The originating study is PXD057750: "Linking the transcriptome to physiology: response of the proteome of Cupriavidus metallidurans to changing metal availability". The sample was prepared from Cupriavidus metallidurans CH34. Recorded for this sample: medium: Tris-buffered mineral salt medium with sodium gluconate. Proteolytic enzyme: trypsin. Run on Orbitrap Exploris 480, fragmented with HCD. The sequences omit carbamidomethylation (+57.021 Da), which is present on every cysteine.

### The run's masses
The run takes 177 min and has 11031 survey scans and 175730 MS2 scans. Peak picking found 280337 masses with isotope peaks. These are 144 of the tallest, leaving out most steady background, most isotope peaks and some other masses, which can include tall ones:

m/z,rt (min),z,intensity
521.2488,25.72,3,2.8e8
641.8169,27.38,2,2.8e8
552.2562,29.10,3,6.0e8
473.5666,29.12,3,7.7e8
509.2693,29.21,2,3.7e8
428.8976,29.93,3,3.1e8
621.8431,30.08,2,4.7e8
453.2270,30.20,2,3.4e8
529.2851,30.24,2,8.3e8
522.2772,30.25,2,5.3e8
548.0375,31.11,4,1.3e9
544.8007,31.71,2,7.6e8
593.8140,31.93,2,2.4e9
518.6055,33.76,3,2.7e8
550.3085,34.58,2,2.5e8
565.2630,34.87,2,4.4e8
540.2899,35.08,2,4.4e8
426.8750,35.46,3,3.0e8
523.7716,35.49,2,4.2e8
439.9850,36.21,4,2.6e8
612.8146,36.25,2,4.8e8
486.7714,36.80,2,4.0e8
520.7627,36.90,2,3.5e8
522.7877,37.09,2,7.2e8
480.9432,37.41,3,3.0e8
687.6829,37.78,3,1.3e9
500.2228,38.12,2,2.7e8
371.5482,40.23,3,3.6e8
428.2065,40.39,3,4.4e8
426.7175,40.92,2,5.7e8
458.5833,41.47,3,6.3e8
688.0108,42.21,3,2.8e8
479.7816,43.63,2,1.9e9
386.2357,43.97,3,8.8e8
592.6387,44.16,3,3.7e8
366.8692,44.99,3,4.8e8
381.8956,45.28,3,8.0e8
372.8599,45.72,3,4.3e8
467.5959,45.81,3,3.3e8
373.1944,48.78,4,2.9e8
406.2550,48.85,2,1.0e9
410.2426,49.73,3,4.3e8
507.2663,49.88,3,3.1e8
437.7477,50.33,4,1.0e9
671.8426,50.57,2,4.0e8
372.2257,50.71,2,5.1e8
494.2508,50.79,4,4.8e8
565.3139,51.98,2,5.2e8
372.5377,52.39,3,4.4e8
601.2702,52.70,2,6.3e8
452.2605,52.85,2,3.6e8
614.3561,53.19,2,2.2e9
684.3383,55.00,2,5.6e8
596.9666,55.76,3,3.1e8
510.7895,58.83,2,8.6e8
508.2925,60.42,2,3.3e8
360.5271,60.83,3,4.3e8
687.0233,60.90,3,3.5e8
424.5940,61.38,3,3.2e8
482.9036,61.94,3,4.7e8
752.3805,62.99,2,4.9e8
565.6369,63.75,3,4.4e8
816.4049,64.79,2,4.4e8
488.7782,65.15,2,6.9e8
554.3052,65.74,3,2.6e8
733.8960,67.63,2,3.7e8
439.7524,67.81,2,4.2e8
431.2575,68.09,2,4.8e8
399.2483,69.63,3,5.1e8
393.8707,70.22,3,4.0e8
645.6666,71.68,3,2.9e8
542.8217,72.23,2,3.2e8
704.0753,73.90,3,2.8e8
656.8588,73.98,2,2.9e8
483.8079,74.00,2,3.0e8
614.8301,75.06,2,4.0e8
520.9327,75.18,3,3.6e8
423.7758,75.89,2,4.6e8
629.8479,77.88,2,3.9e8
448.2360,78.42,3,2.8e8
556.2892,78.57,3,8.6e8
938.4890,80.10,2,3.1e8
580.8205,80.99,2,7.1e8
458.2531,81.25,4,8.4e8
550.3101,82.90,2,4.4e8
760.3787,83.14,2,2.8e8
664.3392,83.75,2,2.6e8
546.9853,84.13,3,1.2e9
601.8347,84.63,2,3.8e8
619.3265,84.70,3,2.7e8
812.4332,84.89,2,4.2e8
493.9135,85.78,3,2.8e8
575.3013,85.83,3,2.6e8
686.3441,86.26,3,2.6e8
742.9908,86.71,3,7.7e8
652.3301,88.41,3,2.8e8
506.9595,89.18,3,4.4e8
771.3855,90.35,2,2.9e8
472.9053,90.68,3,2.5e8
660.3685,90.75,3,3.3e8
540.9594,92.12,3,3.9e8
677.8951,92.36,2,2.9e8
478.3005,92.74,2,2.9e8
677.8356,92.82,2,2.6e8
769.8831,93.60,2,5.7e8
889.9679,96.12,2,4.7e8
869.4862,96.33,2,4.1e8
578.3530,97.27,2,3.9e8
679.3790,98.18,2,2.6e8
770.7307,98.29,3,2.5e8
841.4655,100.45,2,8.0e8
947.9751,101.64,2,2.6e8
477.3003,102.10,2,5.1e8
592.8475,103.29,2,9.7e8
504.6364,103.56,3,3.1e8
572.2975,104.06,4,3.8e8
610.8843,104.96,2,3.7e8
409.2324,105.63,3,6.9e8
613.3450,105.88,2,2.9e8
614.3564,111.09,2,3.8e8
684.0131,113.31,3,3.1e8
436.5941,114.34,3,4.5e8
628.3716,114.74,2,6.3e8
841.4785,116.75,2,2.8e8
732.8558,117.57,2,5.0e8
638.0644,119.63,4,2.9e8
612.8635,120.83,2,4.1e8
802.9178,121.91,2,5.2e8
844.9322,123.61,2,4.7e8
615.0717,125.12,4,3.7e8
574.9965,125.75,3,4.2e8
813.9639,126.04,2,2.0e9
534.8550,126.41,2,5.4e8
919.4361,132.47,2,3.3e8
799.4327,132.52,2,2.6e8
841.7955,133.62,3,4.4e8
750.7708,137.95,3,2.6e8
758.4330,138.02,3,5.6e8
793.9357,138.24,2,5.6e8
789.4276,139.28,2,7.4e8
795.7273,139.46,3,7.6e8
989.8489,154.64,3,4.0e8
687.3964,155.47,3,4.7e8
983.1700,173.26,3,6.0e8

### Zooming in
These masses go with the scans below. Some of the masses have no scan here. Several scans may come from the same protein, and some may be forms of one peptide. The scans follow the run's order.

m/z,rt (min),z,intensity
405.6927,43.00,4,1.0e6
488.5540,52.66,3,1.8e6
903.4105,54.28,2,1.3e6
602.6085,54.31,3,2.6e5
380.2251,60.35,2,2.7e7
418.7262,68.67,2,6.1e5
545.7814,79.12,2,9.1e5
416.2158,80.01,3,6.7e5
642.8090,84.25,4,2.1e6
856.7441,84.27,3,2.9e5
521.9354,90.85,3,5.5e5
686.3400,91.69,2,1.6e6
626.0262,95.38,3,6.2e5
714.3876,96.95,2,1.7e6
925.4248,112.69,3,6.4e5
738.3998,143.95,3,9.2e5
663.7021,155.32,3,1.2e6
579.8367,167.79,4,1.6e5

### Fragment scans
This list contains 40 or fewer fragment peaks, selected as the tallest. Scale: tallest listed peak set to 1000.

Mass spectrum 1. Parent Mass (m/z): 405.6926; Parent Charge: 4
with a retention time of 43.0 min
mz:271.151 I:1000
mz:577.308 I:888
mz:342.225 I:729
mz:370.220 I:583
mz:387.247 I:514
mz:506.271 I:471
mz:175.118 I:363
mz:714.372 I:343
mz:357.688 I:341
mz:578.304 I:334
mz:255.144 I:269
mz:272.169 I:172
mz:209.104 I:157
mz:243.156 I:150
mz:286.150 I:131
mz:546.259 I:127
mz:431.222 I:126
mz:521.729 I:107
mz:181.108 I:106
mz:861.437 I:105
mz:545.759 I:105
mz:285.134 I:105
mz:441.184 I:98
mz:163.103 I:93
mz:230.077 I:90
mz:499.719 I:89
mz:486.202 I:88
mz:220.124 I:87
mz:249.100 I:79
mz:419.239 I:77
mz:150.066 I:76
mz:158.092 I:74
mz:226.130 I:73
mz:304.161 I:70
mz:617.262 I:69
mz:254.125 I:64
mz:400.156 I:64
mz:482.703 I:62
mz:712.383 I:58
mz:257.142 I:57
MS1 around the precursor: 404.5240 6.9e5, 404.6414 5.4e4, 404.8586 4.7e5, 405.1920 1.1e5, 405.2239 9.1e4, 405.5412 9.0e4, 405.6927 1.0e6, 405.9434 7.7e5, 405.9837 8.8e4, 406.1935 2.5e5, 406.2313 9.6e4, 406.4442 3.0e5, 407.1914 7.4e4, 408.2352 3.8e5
Matched peaks:
- y1 +R, 175.118
- y2 +P, 272.169
- y3 +F, 419.239
- y4 +S, 506.271
- y5 +A, 577.308
- y6 +H, 714.372
- y6++, 357.688
- y7 +F, 861.437
- y7++, 431.222
- y10++ +GGD, 545.759
- b2 +RN, 271.151
- b3 +V, 370.220
- y1-NH3, 158.092
- y2-NH3, 255.144
- y11-NH3++, 617.262
- b2-NH3, 254.125
- b5-H2O++, 285.134
- a2, 243.156
- a3, 342.225
- internal HA-CO, 181.108
- internal HA, 209.104
- internal GGD, 230.077
- y10++ 13C, 546.259
Interpretation: RNVCGGDFHASFPR (very strong, 99%)
Source protein: YceI-like periplasmic protein (Rmet_0815, Q1LQ75)

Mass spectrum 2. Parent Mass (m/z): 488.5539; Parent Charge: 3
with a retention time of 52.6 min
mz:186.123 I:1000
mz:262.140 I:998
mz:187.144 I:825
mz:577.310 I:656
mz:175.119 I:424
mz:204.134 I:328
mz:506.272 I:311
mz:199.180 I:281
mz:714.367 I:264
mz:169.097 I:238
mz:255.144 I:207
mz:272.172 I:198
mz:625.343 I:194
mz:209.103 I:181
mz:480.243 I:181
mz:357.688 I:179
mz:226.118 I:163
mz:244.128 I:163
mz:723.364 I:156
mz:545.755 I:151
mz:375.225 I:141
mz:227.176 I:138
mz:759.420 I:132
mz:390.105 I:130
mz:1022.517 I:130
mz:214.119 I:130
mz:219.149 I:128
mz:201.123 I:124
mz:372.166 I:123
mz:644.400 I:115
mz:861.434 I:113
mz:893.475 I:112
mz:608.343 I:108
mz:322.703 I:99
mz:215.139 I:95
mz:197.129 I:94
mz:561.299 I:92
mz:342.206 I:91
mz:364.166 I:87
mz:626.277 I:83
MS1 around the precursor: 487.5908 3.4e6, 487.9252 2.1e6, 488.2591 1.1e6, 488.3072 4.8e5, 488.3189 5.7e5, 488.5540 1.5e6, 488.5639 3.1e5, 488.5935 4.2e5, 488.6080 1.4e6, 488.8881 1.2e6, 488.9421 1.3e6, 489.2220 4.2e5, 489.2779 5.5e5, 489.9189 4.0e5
Relative to scan 1, the neutral mass is about 156.10 Da lighter. Shared peaks include that scan's y1, y2, y4, y5, y6, y6++, y7 and y10++. Shifted by that mass: scan 1's b3 to 214.119 (b2 here).
Matched peaks:
- y1 +R, 175.119
- y2 +P, 272.172
- y4 +SF, 506.272
- y5 +A, 577.310
- y6 +H, 714.367
- y6++, 357.688
- y7 +F, 861.434
- y10++ +GGD, 545.755
- b2 +NV, 214.119
- y2-NH3, 255.144
- a2, 186.123
- internal CGGD, 390.105
Interpretation: NVCGGDFHASFPR (very strong, 99%)
Source protein: YceI-like periplasmic protein (Rmet_0815, Q1LQ75)
Probable co-eluting peptide: TLKVEGIDKFEGK (3+, m/z 488.61): y2 204.134, b2 215.139, y4 480.243, y5 608.343, y6 723.364, y8 893.475, y9 1022.517

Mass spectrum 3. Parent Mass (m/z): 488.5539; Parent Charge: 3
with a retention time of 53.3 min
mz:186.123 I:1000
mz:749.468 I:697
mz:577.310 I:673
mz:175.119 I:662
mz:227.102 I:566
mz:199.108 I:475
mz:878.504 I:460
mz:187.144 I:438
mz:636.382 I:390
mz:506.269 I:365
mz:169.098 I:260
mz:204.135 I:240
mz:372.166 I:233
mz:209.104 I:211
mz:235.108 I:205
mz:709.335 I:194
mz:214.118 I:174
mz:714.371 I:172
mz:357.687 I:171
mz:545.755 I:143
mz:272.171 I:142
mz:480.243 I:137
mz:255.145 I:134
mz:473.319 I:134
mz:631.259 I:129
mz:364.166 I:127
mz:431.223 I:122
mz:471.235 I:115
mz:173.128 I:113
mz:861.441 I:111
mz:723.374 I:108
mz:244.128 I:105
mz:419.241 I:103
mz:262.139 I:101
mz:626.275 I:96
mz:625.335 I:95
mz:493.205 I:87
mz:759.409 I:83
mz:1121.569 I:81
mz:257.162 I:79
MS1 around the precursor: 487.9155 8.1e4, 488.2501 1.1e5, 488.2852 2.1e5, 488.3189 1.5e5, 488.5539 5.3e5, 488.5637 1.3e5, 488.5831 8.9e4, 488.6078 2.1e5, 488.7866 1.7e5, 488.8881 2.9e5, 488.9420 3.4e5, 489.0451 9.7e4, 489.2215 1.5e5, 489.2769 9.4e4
Same precursor as scan 2. Recurring here: scan 2's y1, y2, y4, y5, y6, y6++, y7 and y10++.
Matched peaks:
- y1 +R, 175.119
- y2 +P, 272.171
- y3 +F, 419.241
- y4 +S, 506.269
- y5 +A, 577.310
- y6 +H, 714.371
- y6++, 357.687
- y7 +F, 861.441
- y7++, 431.223
- y10++ +GGD, 545.755
- b2 +NV, 214.118
- y2-NH3, 255.145
- a2, 186.123
Interpretation: NVCGGDFHASFPR (very strong, 99%)
Source protein: YceI-like periplasmic protein (Rmet_0815, Q1LQ75)

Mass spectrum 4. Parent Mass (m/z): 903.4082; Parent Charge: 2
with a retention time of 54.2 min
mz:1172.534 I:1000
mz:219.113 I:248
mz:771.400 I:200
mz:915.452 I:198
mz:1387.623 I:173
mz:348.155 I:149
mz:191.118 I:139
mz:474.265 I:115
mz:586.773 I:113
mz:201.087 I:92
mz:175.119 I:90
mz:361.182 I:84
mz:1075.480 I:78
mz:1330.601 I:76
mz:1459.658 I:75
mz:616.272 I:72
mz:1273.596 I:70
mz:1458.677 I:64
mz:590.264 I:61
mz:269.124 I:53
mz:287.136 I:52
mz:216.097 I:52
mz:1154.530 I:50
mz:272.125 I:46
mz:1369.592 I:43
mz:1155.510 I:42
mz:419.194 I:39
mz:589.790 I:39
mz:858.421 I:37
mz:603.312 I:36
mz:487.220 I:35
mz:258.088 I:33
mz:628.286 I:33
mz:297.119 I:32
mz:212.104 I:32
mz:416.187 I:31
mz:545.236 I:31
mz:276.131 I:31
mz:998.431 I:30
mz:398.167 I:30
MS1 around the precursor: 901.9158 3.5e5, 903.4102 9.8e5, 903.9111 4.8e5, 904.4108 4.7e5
Matched peaks:
- y1 +R, 175.119
- y3 +GE, 361.182
- y4 +L, 474.265
- y5 +E, 603.312
- y7 +PA, 771.400
- y8 +S, 858.421
- y9 +G, 915.452
- y10 +C, 1075.480
- y11 +P, 1172.534
- y11++, 586.773
- y12 +T, 1273.596
- y13 +G, 1330.601
- y14 +G, 1387.623
- y15 +A, 1458.677
- b2 +FA, 219.113
- b3 +E, 348.155
- b4 +A, 419.194
- y2-NH3, 287.136
- y11-H2O, 1154.530
- y11-NH3, 1155.510
- y12-H2O++, 628.286
- b7-H2O, 616.272
- a2, 191.118
- internal AE, 201.087
- internal GGT, 216.097
- internal PC, 258.088
- internal AEA, 272.125
Interpretation: FAEAGGTPCGSPAELGER (very strong, 99%)
Source protein: L-threonate dehydrogenase (ygbJ, Q1LMB2)

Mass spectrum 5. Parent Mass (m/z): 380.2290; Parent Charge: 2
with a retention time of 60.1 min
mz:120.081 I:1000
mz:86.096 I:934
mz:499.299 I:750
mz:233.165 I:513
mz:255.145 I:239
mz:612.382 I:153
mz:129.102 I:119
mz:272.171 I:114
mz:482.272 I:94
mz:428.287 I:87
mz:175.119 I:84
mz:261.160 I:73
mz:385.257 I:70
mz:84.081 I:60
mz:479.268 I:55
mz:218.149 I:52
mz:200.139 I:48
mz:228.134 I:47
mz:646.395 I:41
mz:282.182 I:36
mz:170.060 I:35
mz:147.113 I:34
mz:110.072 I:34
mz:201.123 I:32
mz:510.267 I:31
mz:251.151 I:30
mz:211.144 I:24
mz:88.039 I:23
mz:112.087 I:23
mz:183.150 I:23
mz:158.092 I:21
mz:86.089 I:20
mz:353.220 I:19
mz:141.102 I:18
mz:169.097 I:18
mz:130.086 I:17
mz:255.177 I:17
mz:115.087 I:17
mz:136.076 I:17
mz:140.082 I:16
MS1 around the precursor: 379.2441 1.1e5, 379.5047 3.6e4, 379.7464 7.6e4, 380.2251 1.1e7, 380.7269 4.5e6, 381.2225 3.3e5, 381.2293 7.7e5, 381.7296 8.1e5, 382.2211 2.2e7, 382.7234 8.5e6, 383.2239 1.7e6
Matched peaks:
- y1 +R, 175.119
- y2 +P, 272.171
- y3 +I, 385.257
- y6 +AVG, 612.382
- y1-NH3, 158.092
- y2-NH3, 255.145
- internal IP-CO, 183.150
- internal IP, 211.144
- internal AVG, 228.134
- imm L/I, 86.096
- imm R-NH3, 112.087
- imm F, 120.081
Interpretation: FAVGIPR (weak, 60%)
Source protein: Cytochrome bd ubiquinol oxidase, subunit I (appC, Q1LDF9), if the peptide is right

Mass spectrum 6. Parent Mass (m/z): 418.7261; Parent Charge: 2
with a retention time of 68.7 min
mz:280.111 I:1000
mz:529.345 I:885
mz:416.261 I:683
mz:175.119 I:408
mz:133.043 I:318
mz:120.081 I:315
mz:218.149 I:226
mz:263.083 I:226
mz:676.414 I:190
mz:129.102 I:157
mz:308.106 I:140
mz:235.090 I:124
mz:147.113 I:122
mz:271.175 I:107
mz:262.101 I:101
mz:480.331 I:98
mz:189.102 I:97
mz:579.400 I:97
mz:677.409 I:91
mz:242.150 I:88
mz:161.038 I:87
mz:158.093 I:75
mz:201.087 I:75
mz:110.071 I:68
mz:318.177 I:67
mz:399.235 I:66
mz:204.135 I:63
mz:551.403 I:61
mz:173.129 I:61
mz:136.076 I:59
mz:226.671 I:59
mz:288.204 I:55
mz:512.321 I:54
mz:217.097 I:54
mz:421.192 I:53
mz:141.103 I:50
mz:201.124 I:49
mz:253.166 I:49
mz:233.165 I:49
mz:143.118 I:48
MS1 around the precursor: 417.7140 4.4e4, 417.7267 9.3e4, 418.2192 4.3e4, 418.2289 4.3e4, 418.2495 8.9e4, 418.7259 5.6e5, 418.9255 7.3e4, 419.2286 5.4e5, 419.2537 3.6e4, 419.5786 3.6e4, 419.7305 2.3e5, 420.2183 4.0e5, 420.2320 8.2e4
Matched peaks: nothing assigned
Interpretation: no peptide assigned

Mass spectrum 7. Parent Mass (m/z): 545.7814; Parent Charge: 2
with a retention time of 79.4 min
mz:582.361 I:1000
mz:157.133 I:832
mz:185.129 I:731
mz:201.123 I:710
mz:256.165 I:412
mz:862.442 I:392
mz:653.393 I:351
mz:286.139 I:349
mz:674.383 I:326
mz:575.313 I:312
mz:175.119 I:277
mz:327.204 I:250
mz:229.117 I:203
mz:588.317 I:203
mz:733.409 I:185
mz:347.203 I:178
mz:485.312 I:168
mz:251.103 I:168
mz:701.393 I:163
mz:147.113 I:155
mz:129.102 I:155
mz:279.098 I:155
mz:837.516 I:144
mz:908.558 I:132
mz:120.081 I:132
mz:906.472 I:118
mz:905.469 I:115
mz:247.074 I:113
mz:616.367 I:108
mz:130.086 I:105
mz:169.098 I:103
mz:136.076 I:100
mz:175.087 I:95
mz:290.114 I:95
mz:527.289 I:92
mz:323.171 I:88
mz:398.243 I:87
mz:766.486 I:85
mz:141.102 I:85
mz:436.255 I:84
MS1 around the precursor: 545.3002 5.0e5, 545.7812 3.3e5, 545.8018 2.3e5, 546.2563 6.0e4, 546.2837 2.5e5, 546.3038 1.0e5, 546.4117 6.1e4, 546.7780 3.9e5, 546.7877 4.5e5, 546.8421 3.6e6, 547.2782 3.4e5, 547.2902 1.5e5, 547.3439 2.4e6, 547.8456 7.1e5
Matched peaks:
- y1 +R, 175.119
- y3 +TA, 347.203
- y5 +LD, 575.313
- y6 +V, 674.383
- y8 +GM, 862.442
- b2 +DL, 229.117
- b3 +G, 286.139
- a2, 201.123
Interpretation: DLGMVLDTAR (very strong, 99%)
Source protein: L-threonate dehydrogenase (ygbJ, Q1LMB2)

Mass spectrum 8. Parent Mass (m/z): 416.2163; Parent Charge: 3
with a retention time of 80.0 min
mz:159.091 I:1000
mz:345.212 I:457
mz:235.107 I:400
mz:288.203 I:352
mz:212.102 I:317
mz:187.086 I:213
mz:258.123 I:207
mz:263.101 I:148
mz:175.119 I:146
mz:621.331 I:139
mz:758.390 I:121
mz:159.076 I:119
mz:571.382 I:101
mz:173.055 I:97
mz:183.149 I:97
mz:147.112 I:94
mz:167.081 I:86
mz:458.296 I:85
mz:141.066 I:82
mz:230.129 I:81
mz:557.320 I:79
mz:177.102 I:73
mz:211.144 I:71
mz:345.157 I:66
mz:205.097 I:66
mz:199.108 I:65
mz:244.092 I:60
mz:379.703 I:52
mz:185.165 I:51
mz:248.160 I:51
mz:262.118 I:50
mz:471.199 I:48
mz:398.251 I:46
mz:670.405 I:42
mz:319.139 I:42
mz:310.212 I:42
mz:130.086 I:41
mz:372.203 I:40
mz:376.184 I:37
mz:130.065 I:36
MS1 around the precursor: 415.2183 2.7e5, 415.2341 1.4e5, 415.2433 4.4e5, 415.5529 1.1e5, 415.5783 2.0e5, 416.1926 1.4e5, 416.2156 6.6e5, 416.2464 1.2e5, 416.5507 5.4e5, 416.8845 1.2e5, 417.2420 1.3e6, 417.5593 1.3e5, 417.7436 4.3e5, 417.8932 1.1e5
Matched peaks:
- y1 +R, 175.119
- y2 +L, 288.203
- y5 +AFD, 621.331
- y6 +H, 758.390
- y6++, 379.703
- b3-H2O, 258.123
Interpretation: AGFNVHAFDLR (strong, 90%)
Source protein: L-threonate dehydrogenase (ygbJ, Q1LMB2)

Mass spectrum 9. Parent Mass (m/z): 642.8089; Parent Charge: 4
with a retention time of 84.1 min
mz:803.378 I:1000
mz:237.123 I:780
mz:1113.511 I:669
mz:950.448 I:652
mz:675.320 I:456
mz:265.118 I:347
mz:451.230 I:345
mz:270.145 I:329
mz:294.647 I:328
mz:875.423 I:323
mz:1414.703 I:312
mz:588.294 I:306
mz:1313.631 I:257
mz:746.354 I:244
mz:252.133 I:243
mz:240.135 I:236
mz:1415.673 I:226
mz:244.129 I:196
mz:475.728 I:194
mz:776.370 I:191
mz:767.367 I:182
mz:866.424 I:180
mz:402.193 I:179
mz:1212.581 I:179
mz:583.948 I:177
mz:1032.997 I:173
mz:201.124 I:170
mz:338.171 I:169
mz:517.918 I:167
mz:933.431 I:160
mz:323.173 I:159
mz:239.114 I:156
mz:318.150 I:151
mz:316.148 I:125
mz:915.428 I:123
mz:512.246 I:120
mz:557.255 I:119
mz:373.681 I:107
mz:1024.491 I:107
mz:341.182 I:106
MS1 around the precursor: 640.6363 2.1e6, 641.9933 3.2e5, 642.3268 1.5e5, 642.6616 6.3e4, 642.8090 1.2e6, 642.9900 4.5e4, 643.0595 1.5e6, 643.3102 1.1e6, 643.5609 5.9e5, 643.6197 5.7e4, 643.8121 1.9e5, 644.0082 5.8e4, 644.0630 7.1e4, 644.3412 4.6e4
Matched peaks:
- y3 +FER, 451.230
- y4 +H, 588.294
- y4++, 294.647
- y5 +S, 675.320
- y6 +A, 746.354
- y6++, 373.681
- y7 +G, 803.378
- y7++, 402.193
- y8 +F, 950.448
- y8++, 475.728
- y9 +Y, 1113.511
- y9++, 557.255
- y10 +V, 1212.581
- y11 +T, 1313.631
- y13++ +HT, 776.370
- y13+++, 517.918
- y15++ +PT, 875.423
- y15+++, 583.948
- y18++ +TVD, 1032.997
- b3 +APA, 240.135
- b4 +T, 341.182
- y8-NH3, 933.431
- y13-H2O++, 767.367
- y15-H2O++, 866.424
- y18-NH3++, 1024.491
- b4-H2O, 323.173
- internal TV, 201.124
- internal TY-CO, 237.123
- internal TH, 239.114
- internal PAT-H2O, 252.133
- internal TY, 265.118
- internal PAT, 270.145
- internal TVD, 316.148
Interpretation: APATYTVDPTHTTVYFGASHFER (very strong, 99%)
Source protein: YceI-like periplasmic protein (Rmet_0815, Q1LQ75)

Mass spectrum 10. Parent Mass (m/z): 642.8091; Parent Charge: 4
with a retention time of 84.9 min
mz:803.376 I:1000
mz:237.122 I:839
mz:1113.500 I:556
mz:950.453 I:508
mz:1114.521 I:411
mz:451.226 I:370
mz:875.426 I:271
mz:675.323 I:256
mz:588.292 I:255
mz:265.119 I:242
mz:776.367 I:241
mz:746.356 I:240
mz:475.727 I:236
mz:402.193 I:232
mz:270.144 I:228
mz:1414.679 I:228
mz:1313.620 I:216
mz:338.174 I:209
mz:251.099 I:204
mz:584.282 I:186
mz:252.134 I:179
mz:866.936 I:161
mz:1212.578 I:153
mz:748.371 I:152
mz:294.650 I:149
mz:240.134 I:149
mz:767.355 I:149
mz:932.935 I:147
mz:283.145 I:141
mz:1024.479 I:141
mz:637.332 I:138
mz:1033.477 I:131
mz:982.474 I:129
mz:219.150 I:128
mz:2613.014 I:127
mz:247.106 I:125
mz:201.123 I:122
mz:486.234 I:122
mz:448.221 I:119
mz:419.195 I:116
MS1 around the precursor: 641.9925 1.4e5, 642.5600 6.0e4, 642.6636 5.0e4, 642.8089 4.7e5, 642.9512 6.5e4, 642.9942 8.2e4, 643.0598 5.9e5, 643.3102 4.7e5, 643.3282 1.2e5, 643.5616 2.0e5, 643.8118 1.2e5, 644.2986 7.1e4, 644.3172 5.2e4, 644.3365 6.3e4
Same precursor as scan 9. The peaks in common include that scan's y7++, y8, y8++, y9, y10, y11, y13++ and y15++.
Matched peaks:
- y3 +FER, 451.226
- y4 +H, 588.292
- y4++, 294.650
- y5 +S, 675.323
- y6 +A, 746.356
- y7 +G, 803.376
- y7++, 402.193
- y8 +F, 950.453
- y8++, 475.727
- y9 +Y, 1113.500
- y10 +V, 1212.578
- y11 +T, 1313.620
- y12 +T, 1414.679
- y13++ +H, 776.367
- y15++ +PT, 875.426
- y16++ +D, 932.935
- y17++ +V, 982.474
- y19++ +YT, 1114.521
- b3 +APA, 240.134
- y13-H2O++, 767.355
- y18-NH3++, 1024.479
- b5-H2O, 486.234
- internal TV, 201.123
- internal TY-CO, 237.122
- internal TY-H2O, 247.106
- internal PAT-H2O, 252.134
- internal TY, 265.119
- internal PAT, 270.144
- internal PTHTTV, 637.332
Interpretation: APATYTVDPTHTTVYFGASHFER (very strong, 99%)
Source protein: YceI-like periplasmic protein (Rmet_0815, Q1LQ75)

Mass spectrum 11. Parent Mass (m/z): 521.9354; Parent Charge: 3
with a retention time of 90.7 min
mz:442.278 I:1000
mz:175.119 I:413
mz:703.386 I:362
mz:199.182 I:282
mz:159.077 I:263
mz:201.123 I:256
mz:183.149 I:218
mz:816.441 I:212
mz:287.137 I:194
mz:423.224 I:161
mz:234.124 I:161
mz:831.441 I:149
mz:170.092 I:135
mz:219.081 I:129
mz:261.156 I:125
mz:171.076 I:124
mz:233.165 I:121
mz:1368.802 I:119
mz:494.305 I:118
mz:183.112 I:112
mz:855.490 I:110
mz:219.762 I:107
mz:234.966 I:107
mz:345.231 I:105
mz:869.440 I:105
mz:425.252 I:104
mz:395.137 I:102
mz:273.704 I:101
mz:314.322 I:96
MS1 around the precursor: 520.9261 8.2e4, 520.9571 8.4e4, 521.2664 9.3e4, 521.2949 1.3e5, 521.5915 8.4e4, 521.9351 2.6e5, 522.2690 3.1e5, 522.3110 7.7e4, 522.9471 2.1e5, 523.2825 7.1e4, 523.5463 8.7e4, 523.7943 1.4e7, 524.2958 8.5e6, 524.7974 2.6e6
Matched peaks:
- y1 +R, 175.119
- y3 +VA, 345.231
- y4 +P, 442.278
- y6 +NF, 703.386
- y7 +Q, 831.441
- b2 +SA, 159.077
- b3 +Q, 287.137
- y4-NH3, 425.252
Interpretation: SAQFLDAQNFPVAR (very strong, 99%)
Source protein: YceI-like periplasmic protein (Rmet_0815, Q1LQ75)

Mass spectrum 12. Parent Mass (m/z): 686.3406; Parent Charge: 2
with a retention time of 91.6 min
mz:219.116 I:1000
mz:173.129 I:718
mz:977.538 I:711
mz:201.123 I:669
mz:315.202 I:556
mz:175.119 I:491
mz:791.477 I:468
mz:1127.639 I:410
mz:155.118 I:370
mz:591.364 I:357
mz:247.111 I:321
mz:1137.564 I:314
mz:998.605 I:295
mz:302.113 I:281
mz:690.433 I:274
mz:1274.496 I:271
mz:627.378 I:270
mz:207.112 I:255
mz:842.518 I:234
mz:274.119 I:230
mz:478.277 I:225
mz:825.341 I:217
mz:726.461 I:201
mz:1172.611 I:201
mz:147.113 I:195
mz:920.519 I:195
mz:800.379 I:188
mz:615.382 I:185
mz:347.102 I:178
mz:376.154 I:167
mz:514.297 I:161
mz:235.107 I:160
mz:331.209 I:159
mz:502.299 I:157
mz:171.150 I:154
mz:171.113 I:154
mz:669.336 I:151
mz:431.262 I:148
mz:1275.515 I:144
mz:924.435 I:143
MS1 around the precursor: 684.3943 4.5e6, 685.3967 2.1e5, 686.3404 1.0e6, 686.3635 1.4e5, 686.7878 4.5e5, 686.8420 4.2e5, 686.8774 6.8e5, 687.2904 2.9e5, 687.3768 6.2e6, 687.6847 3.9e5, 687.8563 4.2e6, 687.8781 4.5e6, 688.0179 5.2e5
Matched peaks:
- y1 +R, 175.119
- y3 +GV, 331.209
- y4 +F, 478.277
- y5 +L, 591.364
- y6 +V, 690.433
- y7 +T, 791.477
- y8 +E, 920.519
- y9 +G, 977.538
- y10 +C, 1137.564
- b2 +FS, 235.107
- a2, 207.112
- internal CGE, 347.102
Interpretation: FSCGETVLFGVR (very strong, 99%)
Source protein: YceI-like periplasmic protein (Rmet_0815, Q1LQ75)

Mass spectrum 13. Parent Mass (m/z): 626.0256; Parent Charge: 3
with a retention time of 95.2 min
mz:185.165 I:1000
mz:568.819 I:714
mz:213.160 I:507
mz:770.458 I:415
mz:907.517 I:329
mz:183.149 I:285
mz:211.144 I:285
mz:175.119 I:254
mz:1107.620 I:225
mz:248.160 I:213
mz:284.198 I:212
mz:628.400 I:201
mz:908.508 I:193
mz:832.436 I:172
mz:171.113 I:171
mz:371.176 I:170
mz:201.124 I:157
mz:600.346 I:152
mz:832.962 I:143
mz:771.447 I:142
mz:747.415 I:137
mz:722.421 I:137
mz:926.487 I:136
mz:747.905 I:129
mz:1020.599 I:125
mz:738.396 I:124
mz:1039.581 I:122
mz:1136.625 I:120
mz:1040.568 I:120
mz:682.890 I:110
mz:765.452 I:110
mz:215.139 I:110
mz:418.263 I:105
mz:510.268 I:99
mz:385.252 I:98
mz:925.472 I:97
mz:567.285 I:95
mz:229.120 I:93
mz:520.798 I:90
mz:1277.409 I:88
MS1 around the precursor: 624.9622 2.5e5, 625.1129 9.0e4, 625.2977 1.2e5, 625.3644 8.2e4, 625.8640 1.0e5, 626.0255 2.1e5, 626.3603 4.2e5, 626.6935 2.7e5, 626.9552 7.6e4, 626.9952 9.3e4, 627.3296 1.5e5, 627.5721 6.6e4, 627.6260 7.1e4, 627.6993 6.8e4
Matched peaks:
- y1 +R, 175.119
- y3 +PL, 385.252
- y5 +SQ, 600.346
- y7 +GI, 770.458
- y8 +H, 907.517
- y9 +L, 1020.599
- y10 +S, 1107.620
- y13++ +GSL, 682.890
- y14++ +E, 747.415
- b2 +LV, 213.160
- b3 +A, 284.198
- y14-H2O++, 738.396
- a2, 185.165
- internal VA, 171.113
- internal PL-CO, 183.149
- internal SL, 201.124
- internal PL, 211.144
- internal VE, 229.120
Interpretation: LVAVEGSLSLHGISQPLR (very strong, 99%)
Source protein: YceI-like periplasmic protein (Rmet_0815, Q1LQ75)

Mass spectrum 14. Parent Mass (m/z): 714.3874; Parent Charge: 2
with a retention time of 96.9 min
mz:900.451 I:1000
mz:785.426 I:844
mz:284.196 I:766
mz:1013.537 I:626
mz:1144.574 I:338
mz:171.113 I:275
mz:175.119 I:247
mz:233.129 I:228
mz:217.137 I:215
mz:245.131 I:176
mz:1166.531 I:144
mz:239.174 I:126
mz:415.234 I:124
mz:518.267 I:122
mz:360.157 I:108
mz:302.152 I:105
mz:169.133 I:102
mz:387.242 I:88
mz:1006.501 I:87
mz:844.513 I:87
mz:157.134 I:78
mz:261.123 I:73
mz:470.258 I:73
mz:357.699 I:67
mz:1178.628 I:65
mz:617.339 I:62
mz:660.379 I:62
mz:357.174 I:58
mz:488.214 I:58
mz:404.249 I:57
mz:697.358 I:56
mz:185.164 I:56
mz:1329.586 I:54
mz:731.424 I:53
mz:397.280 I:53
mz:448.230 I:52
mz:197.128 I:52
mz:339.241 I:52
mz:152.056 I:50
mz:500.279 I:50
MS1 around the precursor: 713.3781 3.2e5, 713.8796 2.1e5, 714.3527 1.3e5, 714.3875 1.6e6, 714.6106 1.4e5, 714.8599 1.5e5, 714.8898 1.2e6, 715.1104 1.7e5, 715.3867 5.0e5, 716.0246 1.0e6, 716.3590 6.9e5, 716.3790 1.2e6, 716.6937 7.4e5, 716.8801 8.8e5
Matched peaks:
- y1 +R, 175.119
- y6, 518.267
- y7 +V, 617.339
- y8++ +P, 357.699
- y9 +A, 785.426
- y10 +D, 900.451
- y11 +L, 1013.537
- y12 +M, 1144.574
- b2 +GL, 171.113
- b3 +L, 284.196
- b4 +M, 415.234
- y8-NH3, 697.358
- a4, 387.242
- internal PV-CO, 169.133
- internal PV, 197.128
- internal LM-CO, 217.137
- internal LM, 245.131
- internal MLD, 360.157
Interpretation: GLLMLDAPVSGGAAR (very strong, 99%)
Source protein: L-threonate dehydrogenase (ygbJ, Q1LMB2)

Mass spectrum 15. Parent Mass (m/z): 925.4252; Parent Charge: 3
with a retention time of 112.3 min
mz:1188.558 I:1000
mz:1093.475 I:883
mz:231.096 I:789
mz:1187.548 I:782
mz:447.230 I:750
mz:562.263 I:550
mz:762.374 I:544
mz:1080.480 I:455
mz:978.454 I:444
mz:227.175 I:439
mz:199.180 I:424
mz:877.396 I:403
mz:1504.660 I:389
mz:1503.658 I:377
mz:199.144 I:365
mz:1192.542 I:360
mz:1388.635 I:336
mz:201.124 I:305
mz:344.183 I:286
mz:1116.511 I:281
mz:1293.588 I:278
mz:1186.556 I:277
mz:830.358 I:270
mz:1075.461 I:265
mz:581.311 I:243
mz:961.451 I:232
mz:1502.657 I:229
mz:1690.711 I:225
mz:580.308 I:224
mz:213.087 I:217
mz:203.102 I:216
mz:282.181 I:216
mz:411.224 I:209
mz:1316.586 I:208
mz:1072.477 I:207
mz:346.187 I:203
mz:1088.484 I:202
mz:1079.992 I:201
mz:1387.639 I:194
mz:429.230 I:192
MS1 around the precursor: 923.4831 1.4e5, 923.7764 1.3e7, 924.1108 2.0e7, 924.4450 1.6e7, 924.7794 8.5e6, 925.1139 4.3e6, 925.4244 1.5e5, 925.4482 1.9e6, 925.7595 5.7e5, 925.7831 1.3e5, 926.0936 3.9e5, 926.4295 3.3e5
Matched peaks:
- y3 +GNR, 346.187
- y4 +T, 447.230
- y5 +D, 562.263
- y7 +SI, 762.374
- y8 +D, 877.396
- y9 +T, 978.454
- y10 +D, 1093.475
- y11 +V, 1192.542
- y12 +T, 1293.588
- b2 +IL, 227.175
- y10-H2O, 1075.461
- b11-H2O, 1088.484
- b13-H2O, 1316.586
- a2, 199.180
- parent++, 1387.639
- internal SI, 201.124
- internal DP, 213.087
Interpretation: ILYDPDSGTGSIDFTVDTDSIDTGNR (strong, 90%)
Source protein: YceI-like periplasmic protein (Rmet_0815, Q1LQ75)

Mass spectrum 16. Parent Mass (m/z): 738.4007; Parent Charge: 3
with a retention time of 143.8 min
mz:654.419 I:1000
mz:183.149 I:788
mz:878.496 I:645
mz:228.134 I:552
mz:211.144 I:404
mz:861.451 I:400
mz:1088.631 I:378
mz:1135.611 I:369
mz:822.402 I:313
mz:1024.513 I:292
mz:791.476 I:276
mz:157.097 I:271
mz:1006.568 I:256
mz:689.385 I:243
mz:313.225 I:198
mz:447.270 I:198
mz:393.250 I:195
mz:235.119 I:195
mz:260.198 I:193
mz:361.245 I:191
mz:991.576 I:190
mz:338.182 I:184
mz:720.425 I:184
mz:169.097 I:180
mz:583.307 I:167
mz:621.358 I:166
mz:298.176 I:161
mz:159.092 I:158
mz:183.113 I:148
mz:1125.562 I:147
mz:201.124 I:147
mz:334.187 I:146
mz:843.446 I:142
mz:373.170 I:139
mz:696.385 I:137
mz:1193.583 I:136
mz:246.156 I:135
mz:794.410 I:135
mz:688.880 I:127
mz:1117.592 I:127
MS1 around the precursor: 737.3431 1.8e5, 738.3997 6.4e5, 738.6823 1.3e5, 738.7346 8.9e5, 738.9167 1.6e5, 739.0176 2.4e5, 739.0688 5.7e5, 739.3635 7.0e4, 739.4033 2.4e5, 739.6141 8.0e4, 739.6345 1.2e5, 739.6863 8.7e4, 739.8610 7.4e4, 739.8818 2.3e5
Matched peaks:
- y3 +FVK, 393.250
- y5 +DI, 621.358
- y6 +V, 720.425
- y7 +A, 791.476
- y8 +S, 878.496
- y9 +L, 991.576
- y10 +P, 1088.631
- b3 +VPH, 334.187
- b4 +I, 447.270
- b6 +LE, 689.385
- b8 +GD, 861.451
- b9 +Y, 1024.513
- b10 +T, 1125.562
- b8-H2O, 843.446
- internal PLS, 298.176
- internal SAVD, 373.170
- internal PLSAVD, 583.307
Interpretation: VPHILEGDYTPLSAVDIFVK (very strong, 99%)
Source protein: L-threonate dehydrogenase (ygbJ, Q1LMB2)

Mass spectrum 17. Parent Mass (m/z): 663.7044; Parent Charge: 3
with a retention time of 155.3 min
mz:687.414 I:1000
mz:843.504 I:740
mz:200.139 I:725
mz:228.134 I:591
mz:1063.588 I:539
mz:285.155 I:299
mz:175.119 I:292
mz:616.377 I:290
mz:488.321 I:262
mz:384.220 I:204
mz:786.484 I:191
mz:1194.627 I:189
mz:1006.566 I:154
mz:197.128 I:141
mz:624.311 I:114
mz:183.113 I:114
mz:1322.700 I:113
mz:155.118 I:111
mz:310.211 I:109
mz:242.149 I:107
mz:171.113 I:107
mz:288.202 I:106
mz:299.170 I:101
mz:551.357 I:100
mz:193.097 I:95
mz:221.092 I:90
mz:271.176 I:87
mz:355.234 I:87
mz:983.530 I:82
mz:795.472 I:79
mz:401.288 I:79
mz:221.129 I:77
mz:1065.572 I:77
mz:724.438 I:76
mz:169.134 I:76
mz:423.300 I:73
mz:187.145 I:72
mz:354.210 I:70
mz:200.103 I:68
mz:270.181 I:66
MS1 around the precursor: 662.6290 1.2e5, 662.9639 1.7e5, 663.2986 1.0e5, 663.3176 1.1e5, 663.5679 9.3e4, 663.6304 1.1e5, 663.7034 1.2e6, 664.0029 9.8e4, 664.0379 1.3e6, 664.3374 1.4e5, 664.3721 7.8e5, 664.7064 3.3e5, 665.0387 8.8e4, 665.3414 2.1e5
Matched peaks:
- y1 +R, 175.119
- y2 +L, 288.202
- y3 +L, 401.288
- y4 +S, 488.321
- y5 +Q, 616.377
- y6 +A, 687.414
- y7 +V, 786.484
- y8 +G, 843.504
- y9 +Y, 1006.566
- y10 +G, 1063.588
- y11 +M, 1194.627
- b2 +NI, 228.134
- b3 +G, 285.155
- b4 +V, 384.220
- b8, 724.438
- b9 +A, 795.472
- b11 +MG, 983.530
- y2-NH3, 271.176
- a2, 200.139
- internal IG, 171.113
- internal GY-CO, 193.097
- internal AQ, 200.103
- internal GY, 221.092
- internal LGA, 242.149
- internal IGV, 270.181
- internal VAQ, 299.170
Interpretation: NIGVIGLGAMGYGVAQSLLR (very strong, 99%)
Source protein: L-threonate dehydrogenase (ygbJ, Q1LMB2)

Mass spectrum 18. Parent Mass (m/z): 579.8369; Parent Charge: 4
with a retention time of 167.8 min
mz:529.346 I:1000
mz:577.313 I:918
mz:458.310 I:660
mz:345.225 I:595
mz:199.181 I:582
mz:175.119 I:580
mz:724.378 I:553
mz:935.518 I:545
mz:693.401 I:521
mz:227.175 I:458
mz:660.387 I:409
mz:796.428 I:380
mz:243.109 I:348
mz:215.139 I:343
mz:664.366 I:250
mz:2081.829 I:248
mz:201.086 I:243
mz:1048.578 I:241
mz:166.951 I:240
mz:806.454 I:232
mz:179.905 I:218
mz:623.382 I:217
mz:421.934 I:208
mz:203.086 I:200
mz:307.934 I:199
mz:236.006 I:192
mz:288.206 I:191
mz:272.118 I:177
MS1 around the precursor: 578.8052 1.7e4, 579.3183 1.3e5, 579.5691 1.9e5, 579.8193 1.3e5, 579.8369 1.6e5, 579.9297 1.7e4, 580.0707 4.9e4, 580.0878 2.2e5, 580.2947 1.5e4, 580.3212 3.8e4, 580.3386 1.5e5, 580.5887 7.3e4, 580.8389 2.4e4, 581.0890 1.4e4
Matched peaks:
- y1 +R, 175.119
- y2 +L, 288.206
- y3 +G, 345.225
- y4 +L, 458.310
- y5 +A, 529.346
- y6 +M, 660.387
- b2 +II, 227.175
- a2, 199.181
- internal AE, 201.086
- internal AM, 203.086
- internal NQ, 243.109
Interpretation: IINQLLAGVHIAAAAEAMALGLR (strong, 90%)
Source protein: L-threonate dehydrogenase (ygbJ, Q1LMB2)

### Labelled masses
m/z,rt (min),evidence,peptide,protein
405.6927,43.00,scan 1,RNVCGGDFHASFPR,YceI-like periplasmic protein (Q1LQ75)
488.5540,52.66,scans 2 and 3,NVCGGDFHASFPR,YceI-like periplasmic protein (Q1LQ75)
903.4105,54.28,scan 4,FAEAGGTPCGSPAELGER,ygbJ
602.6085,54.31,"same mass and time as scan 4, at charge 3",FAEAGGTPCGSPAELGER,ygbJ
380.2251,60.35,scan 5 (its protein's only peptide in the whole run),FAVGIPR (uncertain),"appC, if the peptide is right (rests on one peptide)"
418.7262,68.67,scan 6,unassigned,-
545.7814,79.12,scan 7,DLGMVLDTAR,ygbJ
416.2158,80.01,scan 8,AGFNVHAFDLR,ygbJ
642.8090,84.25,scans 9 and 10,APATYTVDPTHTTVYFGASHFER,YceI-like periplasmic protein (Q1LQ75)
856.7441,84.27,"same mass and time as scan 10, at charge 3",APATYTVDPTHTTVYFGASHFER,YceI-like periplasmic protein (Q1LQ75)
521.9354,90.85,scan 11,SAQFLDAQNFPVAR,YceI-like periplasmic protein (Q1LQ75)
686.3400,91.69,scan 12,FSCGETVLFGVR,YceI-like periplasmic protein (Q1LQ75)
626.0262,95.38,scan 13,LVAVEGSLSLHGISQPLR,YceI-like periplasmic protein (Q1LQ75)
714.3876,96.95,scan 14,GLLMLDAPVSGGAAR,ygbJ
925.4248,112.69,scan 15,ILYDPDSGTGSIDFTVDTDSIDTGNR,YceI-like periplasmic protein (Q1LQ75)
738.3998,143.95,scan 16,VPHILEGDYTPLSAVDIFVK,ygbJ
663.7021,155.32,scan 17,NIGVIGLGAMGYGVAQSLLR,ygbJ
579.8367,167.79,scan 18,IINQLLAGVHIAAAAEAMALGLR,ygbJ

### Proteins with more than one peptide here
- Scans 1, 2, 3, 9, 10, 11, 12, 13 and 15: 7 peptides of YceI-like periplasmic protein (Rmet_0815, Q1LQ75). These scans cover residues 19-41, 55-80, 88-101, 114-131 and 137-162 of its 197 residues.
- Scans 4, 7, 8, 14, 16, 17 and 18: 7 peptides of L-threonate dehydrogenase (ygbJ, Q1LMB2). These scans cover residues 4-34, 41-58, 114-128, 174-196 and 222-251 of its 298 residues.